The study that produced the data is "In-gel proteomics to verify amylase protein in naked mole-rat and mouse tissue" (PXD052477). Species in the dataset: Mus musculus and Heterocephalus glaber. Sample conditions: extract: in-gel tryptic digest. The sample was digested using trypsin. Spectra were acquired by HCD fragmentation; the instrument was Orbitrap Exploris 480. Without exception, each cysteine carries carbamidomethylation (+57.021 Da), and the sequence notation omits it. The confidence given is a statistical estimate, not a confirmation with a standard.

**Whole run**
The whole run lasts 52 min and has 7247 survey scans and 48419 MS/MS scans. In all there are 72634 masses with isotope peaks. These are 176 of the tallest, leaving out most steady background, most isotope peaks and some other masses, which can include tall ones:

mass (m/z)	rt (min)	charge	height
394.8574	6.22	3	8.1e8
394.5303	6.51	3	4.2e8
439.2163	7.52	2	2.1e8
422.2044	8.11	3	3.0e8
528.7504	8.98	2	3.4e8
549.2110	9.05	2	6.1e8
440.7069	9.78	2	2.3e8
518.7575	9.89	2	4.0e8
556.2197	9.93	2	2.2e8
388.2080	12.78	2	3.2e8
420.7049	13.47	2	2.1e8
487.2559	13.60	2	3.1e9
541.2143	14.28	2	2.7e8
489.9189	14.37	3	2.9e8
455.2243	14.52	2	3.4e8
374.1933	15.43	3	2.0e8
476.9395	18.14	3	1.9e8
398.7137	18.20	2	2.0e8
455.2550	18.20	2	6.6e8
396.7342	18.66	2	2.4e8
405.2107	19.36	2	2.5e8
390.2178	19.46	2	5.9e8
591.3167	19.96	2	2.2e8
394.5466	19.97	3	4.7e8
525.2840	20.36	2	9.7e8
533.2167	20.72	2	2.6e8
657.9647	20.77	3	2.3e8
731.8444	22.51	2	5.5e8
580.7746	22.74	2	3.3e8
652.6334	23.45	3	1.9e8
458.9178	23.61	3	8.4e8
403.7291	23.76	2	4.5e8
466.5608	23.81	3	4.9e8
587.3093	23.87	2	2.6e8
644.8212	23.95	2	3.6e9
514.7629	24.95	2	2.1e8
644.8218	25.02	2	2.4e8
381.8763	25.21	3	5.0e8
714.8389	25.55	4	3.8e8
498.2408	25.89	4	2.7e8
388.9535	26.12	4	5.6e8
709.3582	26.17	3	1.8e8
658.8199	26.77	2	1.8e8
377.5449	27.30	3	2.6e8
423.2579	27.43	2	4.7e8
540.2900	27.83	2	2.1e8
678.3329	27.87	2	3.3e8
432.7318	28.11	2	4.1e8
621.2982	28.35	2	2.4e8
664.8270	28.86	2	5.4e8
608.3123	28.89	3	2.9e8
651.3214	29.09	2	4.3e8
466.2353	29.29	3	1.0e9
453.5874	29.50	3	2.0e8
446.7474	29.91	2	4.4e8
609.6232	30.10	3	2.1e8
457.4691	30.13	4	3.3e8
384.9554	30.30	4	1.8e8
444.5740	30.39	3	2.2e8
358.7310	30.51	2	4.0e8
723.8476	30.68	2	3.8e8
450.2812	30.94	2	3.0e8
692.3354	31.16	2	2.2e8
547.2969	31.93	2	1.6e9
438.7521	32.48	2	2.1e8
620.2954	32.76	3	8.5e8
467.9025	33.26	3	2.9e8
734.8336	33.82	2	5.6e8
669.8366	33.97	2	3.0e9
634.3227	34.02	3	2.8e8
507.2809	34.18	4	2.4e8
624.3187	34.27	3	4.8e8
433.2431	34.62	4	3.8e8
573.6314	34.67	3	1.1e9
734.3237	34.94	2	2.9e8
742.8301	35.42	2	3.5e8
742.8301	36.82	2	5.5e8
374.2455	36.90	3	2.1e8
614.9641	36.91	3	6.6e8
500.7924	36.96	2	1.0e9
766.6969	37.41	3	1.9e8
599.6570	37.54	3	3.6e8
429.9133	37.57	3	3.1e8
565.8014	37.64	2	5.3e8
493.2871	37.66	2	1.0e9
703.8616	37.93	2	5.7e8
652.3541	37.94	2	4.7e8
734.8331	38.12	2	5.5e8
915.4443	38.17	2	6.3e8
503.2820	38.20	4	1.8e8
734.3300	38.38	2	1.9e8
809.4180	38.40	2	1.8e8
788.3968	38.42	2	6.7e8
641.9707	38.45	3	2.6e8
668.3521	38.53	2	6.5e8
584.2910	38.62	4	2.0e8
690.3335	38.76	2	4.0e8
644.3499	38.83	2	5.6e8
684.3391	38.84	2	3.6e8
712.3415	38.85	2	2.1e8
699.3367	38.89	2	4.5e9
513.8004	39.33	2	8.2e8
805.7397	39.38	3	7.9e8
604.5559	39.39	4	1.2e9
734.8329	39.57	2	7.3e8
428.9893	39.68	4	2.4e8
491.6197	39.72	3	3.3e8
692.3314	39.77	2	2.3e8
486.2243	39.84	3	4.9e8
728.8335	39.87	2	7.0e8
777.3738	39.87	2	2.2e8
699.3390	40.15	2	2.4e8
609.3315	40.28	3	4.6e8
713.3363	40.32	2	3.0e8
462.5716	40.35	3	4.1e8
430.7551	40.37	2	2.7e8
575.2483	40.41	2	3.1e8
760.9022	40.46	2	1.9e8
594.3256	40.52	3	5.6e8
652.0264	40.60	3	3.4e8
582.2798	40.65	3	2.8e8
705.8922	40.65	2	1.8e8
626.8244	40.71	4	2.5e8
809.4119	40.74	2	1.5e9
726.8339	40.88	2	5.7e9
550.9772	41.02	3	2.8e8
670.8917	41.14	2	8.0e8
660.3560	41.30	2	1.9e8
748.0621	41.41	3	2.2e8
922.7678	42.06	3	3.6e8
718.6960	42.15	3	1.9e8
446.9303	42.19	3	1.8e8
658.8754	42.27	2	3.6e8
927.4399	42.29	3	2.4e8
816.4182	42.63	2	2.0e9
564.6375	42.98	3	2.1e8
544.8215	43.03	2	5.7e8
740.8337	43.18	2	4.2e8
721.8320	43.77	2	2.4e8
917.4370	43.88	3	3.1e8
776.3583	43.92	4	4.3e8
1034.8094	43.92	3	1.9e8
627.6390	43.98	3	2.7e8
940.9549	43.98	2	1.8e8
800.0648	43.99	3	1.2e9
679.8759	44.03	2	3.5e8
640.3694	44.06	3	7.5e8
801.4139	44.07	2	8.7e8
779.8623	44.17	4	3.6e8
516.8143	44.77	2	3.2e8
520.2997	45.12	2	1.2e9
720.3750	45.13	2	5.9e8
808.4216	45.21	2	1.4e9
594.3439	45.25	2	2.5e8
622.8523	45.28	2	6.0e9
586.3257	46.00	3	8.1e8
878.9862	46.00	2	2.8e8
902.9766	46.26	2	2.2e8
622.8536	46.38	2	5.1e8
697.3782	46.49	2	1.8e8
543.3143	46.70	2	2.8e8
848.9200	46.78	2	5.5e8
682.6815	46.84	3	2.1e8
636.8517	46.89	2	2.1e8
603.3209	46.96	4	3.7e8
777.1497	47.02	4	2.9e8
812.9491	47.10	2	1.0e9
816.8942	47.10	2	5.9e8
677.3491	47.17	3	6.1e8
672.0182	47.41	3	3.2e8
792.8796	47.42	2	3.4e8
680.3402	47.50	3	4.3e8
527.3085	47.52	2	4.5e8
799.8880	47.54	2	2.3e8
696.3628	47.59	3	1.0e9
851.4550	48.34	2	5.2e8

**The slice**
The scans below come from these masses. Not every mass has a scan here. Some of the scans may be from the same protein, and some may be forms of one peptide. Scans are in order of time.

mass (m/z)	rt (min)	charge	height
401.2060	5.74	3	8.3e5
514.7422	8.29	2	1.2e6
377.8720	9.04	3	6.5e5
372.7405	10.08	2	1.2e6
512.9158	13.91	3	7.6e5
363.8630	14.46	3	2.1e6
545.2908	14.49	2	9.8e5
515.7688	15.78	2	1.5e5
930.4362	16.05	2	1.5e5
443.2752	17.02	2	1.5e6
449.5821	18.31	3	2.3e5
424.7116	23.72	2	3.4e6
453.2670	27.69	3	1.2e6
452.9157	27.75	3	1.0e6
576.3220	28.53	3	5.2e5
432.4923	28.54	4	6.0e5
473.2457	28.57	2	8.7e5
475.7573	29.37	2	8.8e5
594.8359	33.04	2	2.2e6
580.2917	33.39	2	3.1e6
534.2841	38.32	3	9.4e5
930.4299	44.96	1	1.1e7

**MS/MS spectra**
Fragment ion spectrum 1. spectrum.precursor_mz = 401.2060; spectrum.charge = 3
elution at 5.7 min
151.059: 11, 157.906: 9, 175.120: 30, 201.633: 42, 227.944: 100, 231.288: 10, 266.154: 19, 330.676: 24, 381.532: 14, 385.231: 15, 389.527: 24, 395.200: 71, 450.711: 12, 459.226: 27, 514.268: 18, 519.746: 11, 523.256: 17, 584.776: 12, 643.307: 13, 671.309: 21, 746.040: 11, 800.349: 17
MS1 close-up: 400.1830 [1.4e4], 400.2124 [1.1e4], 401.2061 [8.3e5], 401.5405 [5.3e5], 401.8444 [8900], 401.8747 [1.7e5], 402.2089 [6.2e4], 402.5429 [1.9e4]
Peaks accounted for: 175.120 -> y1; 201.633 -> y3++; 266.154 -> y4++; 330.676 -> y5++; 395.200 -> y6++; 459.226 -> y7++; 671.309 -> b5; 800.349 -> b6; 514.268 -> y4-NH3; 643.307 -> y5-NH3; 450.711 -> y7-NH3++; 385.231 -> a3
Match: QRQEEEARR
Assignment confidence: almost certain

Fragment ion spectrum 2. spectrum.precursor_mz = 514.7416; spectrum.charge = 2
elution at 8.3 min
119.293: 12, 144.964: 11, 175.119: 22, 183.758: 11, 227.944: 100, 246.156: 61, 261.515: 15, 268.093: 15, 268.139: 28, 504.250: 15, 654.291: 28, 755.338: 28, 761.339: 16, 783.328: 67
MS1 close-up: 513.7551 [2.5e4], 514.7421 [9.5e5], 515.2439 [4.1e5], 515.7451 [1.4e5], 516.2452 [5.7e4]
Peaks accounted for: 175.119 -> y1; 246.156 -> y2; 504.250 -> y4; 761.339 -> y6; 268.139 -> b2; 654.291 -> b5; 783.328 -> b6; 755.338 -> a6
Match: (pyro)-QRQEEEAR
Assignment confidence: almost certain

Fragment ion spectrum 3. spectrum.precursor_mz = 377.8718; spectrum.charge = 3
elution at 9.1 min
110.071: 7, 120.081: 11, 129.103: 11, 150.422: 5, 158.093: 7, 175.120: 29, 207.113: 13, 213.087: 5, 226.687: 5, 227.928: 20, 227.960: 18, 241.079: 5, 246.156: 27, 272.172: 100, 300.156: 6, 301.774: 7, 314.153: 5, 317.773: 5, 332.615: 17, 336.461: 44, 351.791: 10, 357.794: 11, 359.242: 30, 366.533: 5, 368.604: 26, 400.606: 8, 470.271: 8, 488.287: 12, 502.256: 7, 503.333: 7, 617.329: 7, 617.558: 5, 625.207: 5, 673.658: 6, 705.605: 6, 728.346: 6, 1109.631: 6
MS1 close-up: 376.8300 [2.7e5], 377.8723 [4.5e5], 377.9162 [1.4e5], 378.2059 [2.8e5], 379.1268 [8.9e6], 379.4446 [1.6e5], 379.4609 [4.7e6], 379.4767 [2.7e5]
Peaks accounted for: 175.120 -> y1; 246.156 -> y2; 359.242 -> y3; 488.287 -> y4; 617.329 -> y5; 502.256 -> y8++; 129.103 -> b2++; 158.093 -> y1-NH3; 470.271 -> y4-H2O; 300.156 -> y5-H2O++; 314.153 -> b5-NH3++
Match: KKEEEELAR
Assignment confidence: almost certain

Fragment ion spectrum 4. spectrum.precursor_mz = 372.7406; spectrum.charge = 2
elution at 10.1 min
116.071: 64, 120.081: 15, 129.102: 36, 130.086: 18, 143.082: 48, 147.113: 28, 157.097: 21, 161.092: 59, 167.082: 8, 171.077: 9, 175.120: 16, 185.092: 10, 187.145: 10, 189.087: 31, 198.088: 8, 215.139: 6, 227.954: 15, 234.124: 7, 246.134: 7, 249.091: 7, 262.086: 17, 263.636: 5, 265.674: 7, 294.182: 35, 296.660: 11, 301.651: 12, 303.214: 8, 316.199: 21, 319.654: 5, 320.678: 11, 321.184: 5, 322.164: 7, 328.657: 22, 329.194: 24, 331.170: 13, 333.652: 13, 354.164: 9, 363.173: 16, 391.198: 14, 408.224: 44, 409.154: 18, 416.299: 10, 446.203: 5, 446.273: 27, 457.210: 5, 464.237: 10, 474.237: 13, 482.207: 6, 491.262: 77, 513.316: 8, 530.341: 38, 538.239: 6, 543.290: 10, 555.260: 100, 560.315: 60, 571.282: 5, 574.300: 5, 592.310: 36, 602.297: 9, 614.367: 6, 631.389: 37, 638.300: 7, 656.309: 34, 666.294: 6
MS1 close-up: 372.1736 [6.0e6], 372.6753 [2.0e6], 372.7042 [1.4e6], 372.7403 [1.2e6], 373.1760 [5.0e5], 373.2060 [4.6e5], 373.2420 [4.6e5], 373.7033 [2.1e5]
Peaks accounted for: nothing assigned
Match: no confident match

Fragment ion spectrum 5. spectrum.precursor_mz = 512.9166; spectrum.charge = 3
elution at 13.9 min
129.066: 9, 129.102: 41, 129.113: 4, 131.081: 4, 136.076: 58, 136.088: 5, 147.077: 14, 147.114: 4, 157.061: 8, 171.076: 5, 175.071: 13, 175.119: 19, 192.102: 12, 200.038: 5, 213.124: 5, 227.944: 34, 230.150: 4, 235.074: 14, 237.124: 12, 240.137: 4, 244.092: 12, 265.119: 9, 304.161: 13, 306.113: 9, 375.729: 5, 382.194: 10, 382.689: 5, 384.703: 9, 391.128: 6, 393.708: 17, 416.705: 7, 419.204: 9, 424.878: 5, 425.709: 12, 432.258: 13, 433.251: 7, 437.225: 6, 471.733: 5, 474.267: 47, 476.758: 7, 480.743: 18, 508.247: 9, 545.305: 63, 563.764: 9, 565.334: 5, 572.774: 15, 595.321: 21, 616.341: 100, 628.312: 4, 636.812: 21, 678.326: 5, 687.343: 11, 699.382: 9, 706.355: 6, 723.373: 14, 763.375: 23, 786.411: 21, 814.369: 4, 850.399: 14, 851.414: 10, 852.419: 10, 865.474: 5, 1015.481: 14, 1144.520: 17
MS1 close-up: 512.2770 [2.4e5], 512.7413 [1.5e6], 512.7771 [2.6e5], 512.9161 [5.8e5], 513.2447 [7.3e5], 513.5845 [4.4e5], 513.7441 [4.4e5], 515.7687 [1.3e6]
Peaks accounted for: 175.119 -> y1; 304.161 -> y2; 432.258 -> y3; 595.321 -> y4; 723.373 -> y5; 852.419 -> y6; 1015.481 -> y7; 508.247 -> y7++; 1144.520 -> y8; 572.774 -> y8++; 636.812 -> y9++; 424.878 -> y9+++; 687.343 -> y10++; 265.119 -> b2; 814.369 -> b6; 706.355 -> y5-NH3; 563.764 -> y8-H2O++; 628.312 -> y9-NH3++; 678.326 -> y10-H2O++; 237.124 -> a2; 129.113 -> immonium R; 136.076 -> immonium Y
Match: YTKEYEQYKER
Assignment confidence: almost certain
Looks chimeric with: SSSM(ox)AAGLER/2 at m/z 512.74, with 175.071 -> b2; 474.267 -> y4; 545.305 -> y5; 616.341 -> y6; 763.375 -> y7

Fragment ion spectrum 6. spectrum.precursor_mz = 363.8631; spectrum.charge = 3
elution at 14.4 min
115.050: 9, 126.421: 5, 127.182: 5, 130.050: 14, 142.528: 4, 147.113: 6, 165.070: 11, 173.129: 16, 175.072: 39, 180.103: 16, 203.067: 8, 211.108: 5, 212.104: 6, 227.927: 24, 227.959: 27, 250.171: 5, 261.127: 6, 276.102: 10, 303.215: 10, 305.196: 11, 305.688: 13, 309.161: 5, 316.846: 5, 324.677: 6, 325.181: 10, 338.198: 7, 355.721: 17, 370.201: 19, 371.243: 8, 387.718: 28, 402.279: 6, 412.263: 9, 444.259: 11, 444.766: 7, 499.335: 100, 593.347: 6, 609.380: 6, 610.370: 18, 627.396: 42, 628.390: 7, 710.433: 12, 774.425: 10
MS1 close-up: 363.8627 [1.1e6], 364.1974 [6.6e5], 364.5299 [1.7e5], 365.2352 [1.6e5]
Peaks accounted for: 147.113 -> y1; 303.215 -> y2; 402.279 -> y3; 499.335 -> y4; 250.171 -> y4++; 627.396 -> y5; 774.425 -> y6; 387.718 -> y6++; 444.259 -> y7++; 203.067 -> b2; 610.370 -> y5-NH3; 305.688 -> y5-NH3++; 710.433 -> y6-CH4SO; 355.721 -> y6-CH4SO++; 412.263 -> y7-CH4SO++; 175.072 -> a2; 261.127 -> int(LM(ox)); 276.102 -> int(M(ox)Q)
Match: DSLM(ox)QPVRK
Assignment confidence: almost certain

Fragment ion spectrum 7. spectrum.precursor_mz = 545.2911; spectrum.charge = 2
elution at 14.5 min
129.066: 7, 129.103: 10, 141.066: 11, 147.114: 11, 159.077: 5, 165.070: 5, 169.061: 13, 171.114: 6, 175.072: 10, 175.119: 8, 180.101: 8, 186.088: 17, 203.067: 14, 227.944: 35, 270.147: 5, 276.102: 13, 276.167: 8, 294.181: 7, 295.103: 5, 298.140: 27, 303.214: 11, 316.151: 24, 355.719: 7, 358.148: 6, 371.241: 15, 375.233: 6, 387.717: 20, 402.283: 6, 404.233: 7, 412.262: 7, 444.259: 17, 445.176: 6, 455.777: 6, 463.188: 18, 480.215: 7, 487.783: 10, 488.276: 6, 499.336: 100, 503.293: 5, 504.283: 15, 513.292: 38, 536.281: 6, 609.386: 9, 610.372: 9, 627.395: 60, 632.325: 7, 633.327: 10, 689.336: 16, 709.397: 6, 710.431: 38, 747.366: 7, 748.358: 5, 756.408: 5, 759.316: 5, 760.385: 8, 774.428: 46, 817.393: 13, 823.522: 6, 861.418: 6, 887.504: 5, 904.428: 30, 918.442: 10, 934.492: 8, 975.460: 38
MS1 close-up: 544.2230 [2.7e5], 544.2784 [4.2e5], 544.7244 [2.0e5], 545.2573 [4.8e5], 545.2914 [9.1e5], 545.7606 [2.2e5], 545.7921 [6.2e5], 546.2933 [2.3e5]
Same neutral mass as scan 6, in a different charge state and at about the same time. The peaks in common include that scan's y1, y2, y3, y4, y5, y6, y6++ and y7++.
Peaks accounted for: 147.114 -> y1; 303.214 -> y2; 402.283 -> y3; 499.336 -> y4; 627.395 -> y5; 774.428 -> y6; 387.717 -> y6++; 887.504 -> y7; 444.259 -> y7++; 487.783 -> y8++; 203.067 -> b2; 316.151 -> b3; 463.188 -> b4; 129.103 -> y1-H2O; 610.372 -> y5-NH3; 710.431 -> y6-CH4SO; 355.719 -> y6-CH4SO++; 823.522 -> y7-CH4SO; 412.262 -> y7-CH4SO++; 455.777 -> y8-CH4SO++; 298.140 -> b3-H2O; 445.176 -> b4-H2O; 175.072 -> a2; 513.292 -> prec-CH4SO++; 536.281 -> prec-H2O++; 276.102 -> int(M(ox)Q)
Match: DSLM(ox)QPVRK
Assignment confidence: almost certain

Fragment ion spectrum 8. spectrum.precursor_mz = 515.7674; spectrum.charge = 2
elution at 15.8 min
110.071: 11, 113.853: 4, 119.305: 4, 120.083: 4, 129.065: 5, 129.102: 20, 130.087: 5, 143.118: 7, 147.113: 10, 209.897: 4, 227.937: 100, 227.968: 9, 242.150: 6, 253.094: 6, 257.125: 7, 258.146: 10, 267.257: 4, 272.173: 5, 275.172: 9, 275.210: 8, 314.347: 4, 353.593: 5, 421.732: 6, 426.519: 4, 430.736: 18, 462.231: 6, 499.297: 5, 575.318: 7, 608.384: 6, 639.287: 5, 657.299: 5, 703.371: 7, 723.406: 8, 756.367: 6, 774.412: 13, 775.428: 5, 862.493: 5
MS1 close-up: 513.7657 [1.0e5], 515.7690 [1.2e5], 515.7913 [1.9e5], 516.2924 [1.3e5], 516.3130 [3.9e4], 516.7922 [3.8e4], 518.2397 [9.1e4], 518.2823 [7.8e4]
Peaks accounted for: 462.231 -> y4; 575.318 -> y5; 703.371 -> y6; 774.412 -> y7; 129.065 -> b2; 257.125 -> b3
Match: GAQAQLSEAR
Assignment confidence: highly likely
Could also be: ERQENVQK (less likely)

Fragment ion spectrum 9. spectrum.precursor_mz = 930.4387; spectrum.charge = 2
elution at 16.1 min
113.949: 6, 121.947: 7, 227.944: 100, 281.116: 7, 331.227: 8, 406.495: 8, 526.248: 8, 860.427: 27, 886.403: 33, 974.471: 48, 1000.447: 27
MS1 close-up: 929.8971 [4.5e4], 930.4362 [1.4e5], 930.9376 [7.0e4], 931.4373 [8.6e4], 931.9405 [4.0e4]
Peaks accounted for: 886.403 -> y8; 1000.447 -> y9; 860.427 -> b8; 974.471 -> b9
Match: LVAGEM(ox)SRNEPDQGGQR
Assignment confidence: about even

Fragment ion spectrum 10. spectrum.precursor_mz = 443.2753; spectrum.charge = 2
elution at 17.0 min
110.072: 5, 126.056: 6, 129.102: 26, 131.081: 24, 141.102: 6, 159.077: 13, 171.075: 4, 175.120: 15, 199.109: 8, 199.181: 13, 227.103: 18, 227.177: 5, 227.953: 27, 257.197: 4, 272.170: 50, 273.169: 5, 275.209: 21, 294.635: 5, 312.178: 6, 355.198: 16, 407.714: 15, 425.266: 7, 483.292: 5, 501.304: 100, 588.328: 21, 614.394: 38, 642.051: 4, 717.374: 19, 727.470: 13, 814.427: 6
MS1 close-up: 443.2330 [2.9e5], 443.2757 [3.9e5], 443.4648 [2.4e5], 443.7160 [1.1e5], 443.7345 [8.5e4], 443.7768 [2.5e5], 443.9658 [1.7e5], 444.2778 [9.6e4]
Peaks accounted for: 275.209 -> y2; 501.304 -> y4; 614.394 -> y5; 727.470 -> y6; 159.077 -> b2; 129.102 -> y1-H2O; 257.197 -> y2-H2O; 483.292 -> y4-H2O; 131.081 -> a2; 199.109 -> int(PE-CO); 199.181 -> int(II-CO); 227.103 -> int(PE); 227.177 -> int(II); 355.198 -> int(PEK)
Match: SAIIPEKK
Assignment confidence: almost certain

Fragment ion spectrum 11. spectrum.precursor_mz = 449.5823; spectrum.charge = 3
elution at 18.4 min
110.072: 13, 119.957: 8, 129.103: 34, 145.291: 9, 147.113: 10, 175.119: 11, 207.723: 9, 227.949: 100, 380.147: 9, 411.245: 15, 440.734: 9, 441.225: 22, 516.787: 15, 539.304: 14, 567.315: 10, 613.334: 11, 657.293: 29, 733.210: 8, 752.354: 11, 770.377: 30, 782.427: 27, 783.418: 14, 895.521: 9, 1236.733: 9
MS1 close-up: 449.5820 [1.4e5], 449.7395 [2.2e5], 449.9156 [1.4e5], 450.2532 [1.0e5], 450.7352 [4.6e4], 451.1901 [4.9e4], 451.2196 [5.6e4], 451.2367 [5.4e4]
Peaks accounted for: 175.119 -> y1; 411.245 -> y3; 539.304 -> y4; 782.427 -> y7; 895.521 -> y8; 516.787 -> y9++; 567.315 -> y10++; 110.072 -> immonium H
Match: VNTHLGSVQHVR
Assignment confidence: almost certain

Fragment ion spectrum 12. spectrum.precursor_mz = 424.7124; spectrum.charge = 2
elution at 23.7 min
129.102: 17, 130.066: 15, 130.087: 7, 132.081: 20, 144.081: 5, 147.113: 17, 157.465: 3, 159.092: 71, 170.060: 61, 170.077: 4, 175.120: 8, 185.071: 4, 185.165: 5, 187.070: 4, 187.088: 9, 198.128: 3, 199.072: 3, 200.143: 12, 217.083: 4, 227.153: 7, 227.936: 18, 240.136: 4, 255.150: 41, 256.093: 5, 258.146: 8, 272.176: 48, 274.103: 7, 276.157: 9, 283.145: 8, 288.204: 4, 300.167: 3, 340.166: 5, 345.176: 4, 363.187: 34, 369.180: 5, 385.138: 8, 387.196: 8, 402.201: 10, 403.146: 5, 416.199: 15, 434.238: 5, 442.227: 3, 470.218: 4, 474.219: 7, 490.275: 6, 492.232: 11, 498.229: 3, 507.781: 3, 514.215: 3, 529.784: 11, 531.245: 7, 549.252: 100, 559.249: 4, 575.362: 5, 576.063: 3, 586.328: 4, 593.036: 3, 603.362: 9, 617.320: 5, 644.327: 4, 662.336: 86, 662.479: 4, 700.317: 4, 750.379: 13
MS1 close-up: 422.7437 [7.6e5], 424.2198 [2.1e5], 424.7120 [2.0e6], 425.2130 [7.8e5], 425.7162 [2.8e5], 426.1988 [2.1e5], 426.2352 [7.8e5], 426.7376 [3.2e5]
Peaks accounted for: 147.113 -> y1; 276.157 -> y2; 363.187 -> y3; 492.232 -> y4; 549.252 -> y5; 662.336 -> y6; 300.167 -> b2; 129.102 -> y1-H2O; 130.087 -> y1-NH3; 258.146 -> y2-H2O; 345.176 -> y3-H2O; 474.219 -> y4-H2O; 531.245 -> y5-H2O; 644.327 -> y6-H2O; 272.176 -> a2; 416.199 -> prec-NH3++; 187.070 -> int(GE); 199.072 -> int(ES-H2O); 217.083 -> int(ES); 256.093 -> int(GES-H2O); 274.103 -> int(GES); 403.146 -> int(GESE); 159.092 -> immonium W
Match: WLGESEK
Assignment confidence: almost certain

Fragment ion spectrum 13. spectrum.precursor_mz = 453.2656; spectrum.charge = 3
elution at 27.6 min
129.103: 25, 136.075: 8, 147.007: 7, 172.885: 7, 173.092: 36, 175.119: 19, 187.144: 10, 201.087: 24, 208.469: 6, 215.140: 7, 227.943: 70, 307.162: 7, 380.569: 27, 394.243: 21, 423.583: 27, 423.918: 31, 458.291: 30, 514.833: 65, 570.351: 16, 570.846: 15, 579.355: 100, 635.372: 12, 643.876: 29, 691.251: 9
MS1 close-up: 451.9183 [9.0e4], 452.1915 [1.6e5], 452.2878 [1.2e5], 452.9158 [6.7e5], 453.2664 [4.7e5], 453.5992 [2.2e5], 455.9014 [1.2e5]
Peaks accounted for: 175.119 -> y1; 394.243 -> y6++; 458.291 -> y7++; 514.833 -> y8++; 579.355 -> y9++; 643.876 -> y10++; 201.087 -> b2; 570.351 -> y9-H2O++; 570.846 -> y9-NH3++; 173.092 -> a2
Match: AEELKTELLRR
Assignment confidence: almost certain

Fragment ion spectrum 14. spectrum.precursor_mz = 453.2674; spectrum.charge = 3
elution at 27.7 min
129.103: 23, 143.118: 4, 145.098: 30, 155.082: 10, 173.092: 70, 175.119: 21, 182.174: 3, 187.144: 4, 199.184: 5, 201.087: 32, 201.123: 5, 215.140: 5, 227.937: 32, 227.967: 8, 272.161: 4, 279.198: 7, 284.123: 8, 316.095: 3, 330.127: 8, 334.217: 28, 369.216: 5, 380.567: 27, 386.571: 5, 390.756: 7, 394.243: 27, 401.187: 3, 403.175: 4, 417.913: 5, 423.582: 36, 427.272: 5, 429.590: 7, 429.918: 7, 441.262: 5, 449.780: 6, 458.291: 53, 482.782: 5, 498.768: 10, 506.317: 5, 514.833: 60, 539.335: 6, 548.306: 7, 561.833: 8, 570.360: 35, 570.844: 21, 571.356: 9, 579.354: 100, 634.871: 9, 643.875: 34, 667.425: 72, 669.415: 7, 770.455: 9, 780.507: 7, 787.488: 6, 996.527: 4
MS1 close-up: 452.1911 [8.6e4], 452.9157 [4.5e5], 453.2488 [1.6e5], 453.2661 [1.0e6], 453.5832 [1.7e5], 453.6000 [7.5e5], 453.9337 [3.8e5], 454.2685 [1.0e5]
The same precursor as scan 13 and at about the same time. Shared peaks include that scan's b2, y1, y6++, y7++, y8++, y9++ and y10++.
Peaks accounted for: 175.119 -> y1; 279.198 -> y4++; 394.243 -> y6++; 458.291 -> y7++; 514.833 -> y8++; 579.354 -> y9++; 386.571 -> y9+++; 643.875 -> y10++; 201.087 -> b2; 330.127 -> b3; 770.455 -> y6-NH3; 449.780 -> y7-NH3++; 506.317 -> y8-NH3++; 570.844 -> y9-NH3++; 634.871 -> y10-H2O++; 173.092 -> a2
Match: AEELKTELLRR
Assignment confidence: almost certain

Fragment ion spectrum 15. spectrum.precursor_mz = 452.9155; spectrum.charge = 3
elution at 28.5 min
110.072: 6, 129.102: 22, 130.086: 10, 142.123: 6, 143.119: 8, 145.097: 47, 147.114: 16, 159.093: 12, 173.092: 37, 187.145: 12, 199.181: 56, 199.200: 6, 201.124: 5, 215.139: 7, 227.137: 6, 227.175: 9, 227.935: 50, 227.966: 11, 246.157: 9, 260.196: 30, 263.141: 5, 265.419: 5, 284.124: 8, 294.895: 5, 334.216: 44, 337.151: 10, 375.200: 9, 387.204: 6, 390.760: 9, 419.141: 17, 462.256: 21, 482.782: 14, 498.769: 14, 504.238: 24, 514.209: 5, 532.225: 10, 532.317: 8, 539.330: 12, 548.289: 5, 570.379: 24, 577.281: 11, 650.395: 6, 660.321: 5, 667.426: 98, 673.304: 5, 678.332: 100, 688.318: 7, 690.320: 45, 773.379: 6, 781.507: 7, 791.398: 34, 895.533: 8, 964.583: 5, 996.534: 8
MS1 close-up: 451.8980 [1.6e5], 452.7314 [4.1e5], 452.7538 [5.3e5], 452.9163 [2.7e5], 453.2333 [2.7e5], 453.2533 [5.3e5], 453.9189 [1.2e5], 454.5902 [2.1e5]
Peaks accounted for: nothing assigned
Match: no peptide assigned

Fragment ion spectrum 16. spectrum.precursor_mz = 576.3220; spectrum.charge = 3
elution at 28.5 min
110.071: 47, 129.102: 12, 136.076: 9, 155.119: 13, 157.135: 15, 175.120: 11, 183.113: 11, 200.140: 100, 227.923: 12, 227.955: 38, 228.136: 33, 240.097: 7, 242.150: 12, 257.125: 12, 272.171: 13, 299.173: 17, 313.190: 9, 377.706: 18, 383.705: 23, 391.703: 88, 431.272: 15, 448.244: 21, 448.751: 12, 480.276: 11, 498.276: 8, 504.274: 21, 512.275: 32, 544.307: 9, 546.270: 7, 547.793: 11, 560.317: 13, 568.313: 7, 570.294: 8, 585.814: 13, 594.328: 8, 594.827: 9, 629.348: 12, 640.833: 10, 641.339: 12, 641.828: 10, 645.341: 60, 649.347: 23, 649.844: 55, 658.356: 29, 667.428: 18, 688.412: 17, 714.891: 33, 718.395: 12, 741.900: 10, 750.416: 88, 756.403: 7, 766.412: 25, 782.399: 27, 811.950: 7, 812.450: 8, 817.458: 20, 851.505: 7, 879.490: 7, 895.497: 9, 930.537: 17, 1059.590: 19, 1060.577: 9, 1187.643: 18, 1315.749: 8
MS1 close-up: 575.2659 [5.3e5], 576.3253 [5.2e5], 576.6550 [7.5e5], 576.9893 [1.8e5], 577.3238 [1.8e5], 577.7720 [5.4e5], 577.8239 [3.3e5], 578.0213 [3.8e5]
Peaks accounted for: 175.120 -> y1; 431.272 -> y3; 560.317 -> y4; 688.412 -> y5; 817.458 -> y6; 930.537 -> y7; 1059.590 -> y8; 1187.643 -> y9; 594.328 -> y9++; 658.356 -> y10++; 714.891 -> y11++; 750.416 -> y12++; 228.136 -> b2; 299.173 -> b3; 585.814 -> y9-NH3++; 649.347 -> y10-H2O++; 649.844 -> y10-NH3++; 741.900 -> y12-NH3++; 200.140 -> a2; 242.150 -> int(IQ); 257.125 -> int(QQ); 313.190 -> int(AIQ); 594.827 -> y9++ iso1
Match: NIAIQQELEKEKQR
Assignment confidence: almost certain

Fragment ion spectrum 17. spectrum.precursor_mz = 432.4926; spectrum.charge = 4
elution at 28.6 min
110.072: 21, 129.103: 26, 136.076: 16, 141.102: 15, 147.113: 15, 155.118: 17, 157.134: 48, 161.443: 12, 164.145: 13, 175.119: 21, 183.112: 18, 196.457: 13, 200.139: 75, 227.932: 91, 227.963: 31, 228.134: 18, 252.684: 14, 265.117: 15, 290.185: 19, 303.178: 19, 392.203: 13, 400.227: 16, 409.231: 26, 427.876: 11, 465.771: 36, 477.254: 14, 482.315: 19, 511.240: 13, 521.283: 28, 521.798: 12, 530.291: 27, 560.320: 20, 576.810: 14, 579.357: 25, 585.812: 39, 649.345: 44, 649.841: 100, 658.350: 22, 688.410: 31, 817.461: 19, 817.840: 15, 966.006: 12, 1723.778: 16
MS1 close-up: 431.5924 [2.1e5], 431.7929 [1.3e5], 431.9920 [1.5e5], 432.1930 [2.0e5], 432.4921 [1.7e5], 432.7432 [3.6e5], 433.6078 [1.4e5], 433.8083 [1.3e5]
The same neutral mass as scan 16, at another charge and at about the same time. Shared peaks include scan 16's b2, y1, y4, y5, y6 and y10++.
Peaks accounted for: 175.119 -> y1; 303.178 -> y2; 560.320 -> y4; 688.410 -> y5; 817.461 -> y6; 409.231 -> y6++; 465.771 -> y7++; 530.291 -> y8++; 658.350 -> y10++; 228.134 -> b2; 400.227 -> y6-H2O++; 521.283 -> y8-H2O++; 585.812 -> y9-NH3++; 649.345 -> y10-H2O++; 649.841 -> y10-NH3++; 200.139 -> a2
Match: NIAIQQELEKEKQR
Assignment confidence: almost certain

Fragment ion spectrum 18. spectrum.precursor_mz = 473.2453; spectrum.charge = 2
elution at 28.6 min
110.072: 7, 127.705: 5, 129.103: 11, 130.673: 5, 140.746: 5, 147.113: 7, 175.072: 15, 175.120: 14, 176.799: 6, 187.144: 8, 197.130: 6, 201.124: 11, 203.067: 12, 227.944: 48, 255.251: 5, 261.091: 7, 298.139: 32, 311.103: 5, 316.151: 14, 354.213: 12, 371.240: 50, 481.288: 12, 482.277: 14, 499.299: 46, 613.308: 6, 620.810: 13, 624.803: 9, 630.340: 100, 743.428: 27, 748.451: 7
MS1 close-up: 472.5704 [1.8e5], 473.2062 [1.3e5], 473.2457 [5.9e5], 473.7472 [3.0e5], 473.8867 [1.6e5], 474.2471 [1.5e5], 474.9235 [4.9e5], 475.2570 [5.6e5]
Relative to scan 7, the neutral mass is about 144.09 Da lighter. The peaks in common include that scan's b2 and b3. Moved by the same mass: that scan's y6 to 630.340 (y5 here), y7 to 743.428 (y6 here).
Peaks accounted for: 175.120 -> y1; 371.240 -> y3; 499.299 -> y4; 630.340 -> y5; 743.428 -> y6; 203.067 -> b2; 316.151 -> b3; 354.213 -> y3-NH3; 481.288 -> y4-H2O; 482.277 -> y4-NH3; 613.308 -> y5-NH3; 298.139 -> b3-H2O; 175.072 -> a2; 197.130 -> int(PV); 201.124 -> int(SL)
Match: DSLMQPVR
Assignment confidence: almost certain

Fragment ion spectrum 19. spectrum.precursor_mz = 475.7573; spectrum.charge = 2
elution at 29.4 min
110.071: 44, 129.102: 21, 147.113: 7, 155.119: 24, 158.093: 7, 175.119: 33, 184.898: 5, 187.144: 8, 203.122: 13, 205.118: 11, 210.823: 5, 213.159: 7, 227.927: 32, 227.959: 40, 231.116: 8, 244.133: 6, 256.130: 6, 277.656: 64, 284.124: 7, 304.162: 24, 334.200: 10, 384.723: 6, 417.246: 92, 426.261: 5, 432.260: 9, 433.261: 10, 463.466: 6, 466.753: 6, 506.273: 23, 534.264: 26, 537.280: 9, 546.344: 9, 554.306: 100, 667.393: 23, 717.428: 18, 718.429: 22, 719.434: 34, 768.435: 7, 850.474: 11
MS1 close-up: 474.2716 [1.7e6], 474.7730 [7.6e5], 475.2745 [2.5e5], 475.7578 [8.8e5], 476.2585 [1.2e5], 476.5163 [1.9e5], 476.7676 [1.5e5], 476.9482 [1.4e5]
Peaks accounted for: 175.119 -> y1; 304.162 -> y2; 417.246 -> y3; 554.306 -> y4; 277.656 -> y4++; 667.393 -> y5; 334.200 -> y5++; 768.435 -> y6; 384.723 -> y6++; 284.124 -> b3; 534.264 -> b5; 158.093 -> y1-NH3; 537.280 -> y4-NH3; 256.130 -> a3; 506.273 -> a5; 466.753 -> prec-H2O++; 110.071 -> immonium H
Match: (pyro)-QATLHLER
Assignment confidence: almost certain

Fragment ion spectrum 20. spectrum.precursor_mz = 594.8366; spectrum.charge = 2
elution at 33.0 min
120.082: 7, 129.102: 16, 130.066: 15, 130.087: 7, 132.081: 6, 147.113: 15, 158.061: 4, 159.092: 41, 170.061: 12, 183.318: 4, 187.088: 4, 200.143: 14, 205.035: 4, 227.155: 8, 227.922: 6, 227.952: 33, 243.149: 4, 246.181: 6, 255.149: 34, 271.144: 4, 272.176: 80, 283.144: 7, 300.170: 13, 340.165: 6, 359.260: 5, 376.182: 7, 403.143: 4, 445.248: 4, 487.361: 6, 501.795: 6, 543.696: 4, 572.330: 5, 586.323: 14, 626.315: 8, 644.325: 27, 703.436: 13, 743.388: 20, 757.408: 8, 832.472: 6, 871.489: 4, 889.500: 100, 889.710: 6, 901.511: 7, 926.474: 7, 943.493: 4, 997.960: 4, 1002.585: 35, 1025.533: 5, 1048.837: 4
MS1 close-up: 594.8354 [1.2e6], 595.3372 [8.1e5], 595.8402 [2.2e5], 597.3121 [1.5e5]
Relative to scan 12, this peptide measures about 340.25 Da heavier. Recurring here: scan 12's b2 and y1. Shifted by that mass: that scan's y3 to 703.436 (y6 here), y4 to 832.472 (y7 here), y5 to 889.500 (y8 here), y6 to 1002.585 (y9 here).
Peaks accounted for: 147.113 -> y1; 246.181 -> y2; 359.260 -> y3; 487.361 -> y4; 703.436 -> y6; 832.472 -> y7; 889.500 -> y8; 445.248 -> y8++; 1002.585 -> y9; 501.795 -> y9++; 300.170 -> b2; 943.493 -> b8; 129.102 -> y1-H2O; 130.087 -> y1-NH3; 871.489 -> y8-H2O; 926.474 -> b8-NH3; 1025.533 -> b9-NH3; 272.176 -> a2; 586.323 -> prec-NH3++; 159.092 -> immonium W
Match: WLGESEKLVK
Assignment confidence: almost certain

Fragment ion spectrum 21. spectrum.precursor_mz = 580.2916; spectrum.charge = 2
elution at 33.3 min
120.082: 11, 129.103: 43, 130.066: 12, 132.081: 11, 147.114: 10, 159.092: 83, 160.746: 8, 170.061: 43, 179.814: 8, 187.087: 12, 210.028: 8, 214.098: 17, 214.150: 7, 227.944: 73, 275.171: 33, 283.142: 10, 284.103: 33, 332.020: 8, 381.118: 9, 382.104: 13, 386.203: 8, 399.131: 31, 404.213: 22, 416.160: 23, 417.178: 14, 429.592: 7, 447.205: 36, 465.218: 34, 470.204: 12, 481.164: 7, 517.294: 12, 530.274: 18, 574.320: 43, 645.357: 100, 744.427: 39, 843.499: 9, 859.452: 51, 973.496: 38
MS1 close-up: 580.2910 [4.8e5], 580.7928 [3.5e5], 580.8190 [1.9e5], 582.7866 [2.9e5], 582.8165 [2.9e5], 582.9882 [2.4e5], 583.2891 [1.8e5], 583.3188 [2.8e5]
Peaks accounted for: 147.114 -> y1; 275.171 -> y3; 404.213 -> y4; 517.294 -> y5; 574.320 -> y6; 645.357 -> y7; 744.427 -> y8; 859.452 -> y9; 973.496 -> y10; 416.160 -> b3; 129.103 -> y1-H2O; 386.203 -> y4-H2O; 284.103 -> b2-NH3; 399.131 -> b3-NH3; 159.092 -> immonium W
Match: WNDVAGLEGAK
Assignment confidence: almost certain

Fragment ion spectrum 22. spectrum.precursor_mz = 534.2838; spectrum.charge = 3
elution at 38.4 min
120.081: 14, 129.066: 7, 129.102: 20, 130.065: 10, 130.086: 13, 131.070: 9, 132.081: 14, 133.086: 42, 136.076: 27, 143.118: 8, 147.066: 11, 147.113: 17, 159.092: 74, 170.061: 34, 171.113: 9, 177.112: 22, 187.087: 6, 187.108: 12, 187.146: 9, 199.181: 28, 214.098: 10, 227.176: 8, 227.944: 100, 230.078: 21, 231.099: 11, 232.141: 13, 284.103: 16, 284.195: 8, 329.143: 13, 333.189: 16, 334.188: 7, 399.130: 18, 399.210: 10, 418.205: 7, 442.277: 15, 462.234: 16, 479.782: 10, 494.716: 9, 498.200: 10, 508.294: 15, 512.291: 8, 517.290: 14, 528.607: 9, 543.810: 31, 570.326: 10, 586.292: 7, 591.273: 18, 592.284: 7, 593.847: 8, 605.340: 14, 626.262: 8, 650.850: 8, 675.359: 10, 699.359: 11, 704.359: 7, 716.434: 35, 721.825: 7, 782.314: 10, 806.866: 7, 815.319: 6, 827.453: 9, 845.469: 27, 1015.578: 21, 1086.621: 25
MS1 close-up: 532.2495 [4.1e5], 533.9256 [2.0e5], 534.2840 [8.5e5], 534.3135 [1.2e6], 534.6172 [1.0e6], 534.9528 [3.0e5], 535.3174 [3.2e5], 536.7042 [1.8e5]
Compared with scan 21, the neutral mass is about 441.26 Da heavier. Shared peaks include that scan's y1. Moved by the same mass: that scan's y3 to 716.434 (y7 here), y4 to 845.469 (y8 here), y6 to 1015.578 (y10 here), y7 to 1086.621 (y11 here).
Peaks accounted for: 147.113 -> y1; 716.434 -> y7; 845.469 -> y8; 479.782 -> y9++; 1015.578 -> y10; 508.294 -> y10++; 1086.621 -> y11; 543.810 -> y11++; 650.850 -> y13++; 129.102 -> y1-H2O; 130.086 -> y1-NH3; 827.453 -> y8-H2O; 699.359 -> y14-NH3++; 284.103 -> b2-NH3; 399.130 -> b3-NH3; 498.200 -> b4-NH3; 626.262 -> b6-NH3; 528.607 -> prec-NH3+++; 329.143 -> int(NDV); 159.092 -> immonium W
Match: WNDVAGLEGAKEALK
Assignment confidence: almost certain

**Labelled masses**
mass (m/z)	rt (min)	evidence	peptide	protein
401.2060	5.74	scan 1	QRQEEEARR	Psmd4
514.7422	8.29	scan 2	(pyro)-QRQEEEAR	Psmd4
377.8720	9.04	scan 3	KKEEEELAR	Stambp
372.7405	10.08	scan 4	unlabelled	-
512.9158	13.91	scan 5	YTKEYEQYKER	Stambp
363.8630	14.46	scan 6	DSLM(ox)QPVRK	Vps4a
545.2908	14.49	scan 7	DSLM(ox)QPVRK	Vps4a
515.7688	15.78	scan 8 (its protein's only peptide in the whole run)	GAQAQLSEAR	Ift57 (rests on one peptide)
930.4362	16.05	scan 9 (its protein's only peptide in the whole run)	LVAGEM(ox)SRNEPDQGGQR (uncertain)	Hsd17b10, if the peptide is right (rests on one peptide)
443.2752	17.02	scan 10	SAIIPEKK	Stambp
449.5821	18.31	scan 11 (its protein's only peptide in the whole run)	VNTHLGSVQHVR	Nsun6 (rests on one peptide)
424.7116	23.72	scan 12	WLGESEK	Vps4a (or a close relative)
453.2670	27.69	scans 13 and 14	AEELKTELLRR	Stambp
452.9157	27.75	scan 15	unlabelled	-
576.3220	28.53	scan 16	NIAIQQELEKEKQR	Stambp
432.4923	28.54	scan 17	NIAIQQELEKEKQR	Stambp
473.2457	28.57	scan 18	DSLMQPVR	Vps4a
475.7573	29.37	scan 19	(pyro)-QATLHLER	Gsdme
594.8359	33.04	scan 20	WLGESEKLVK	Vps4a (or a close relative)
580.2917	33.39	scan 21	WNDVAGLEGAK	Vps4a
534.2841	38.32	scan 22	WNDVAGLEGAKEALK	Vps4a
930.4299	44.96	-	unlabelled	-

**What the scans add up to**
- Scans 1 and 2: 2 peptides of 26S proteasome non-ATPase regulatory subunit 4 (Psmd4, O35226, Mus musculus). These scans cover residues 229-237 of its 376 residues.
- Scans 3, 5, 10, 13, 14, 16 and 17: 5 peptides of STAM-binding protein (Stambp, Q9CQ26, Mus musculus). These scans cover residues 82-89, 103-124 and 126-148 of its 424 residues.
- Scans 6, 7, 12, 18, 20, 21 and 22: 6 peptides of Vacuolar protein sorting-associated protein 4A (Vps4a, Q8VEJ9, Mus musculus). These scans cover residues 126-140, 201-210 and 340-348 of its 437 residues. 2 of the peptides could also come from a close relative.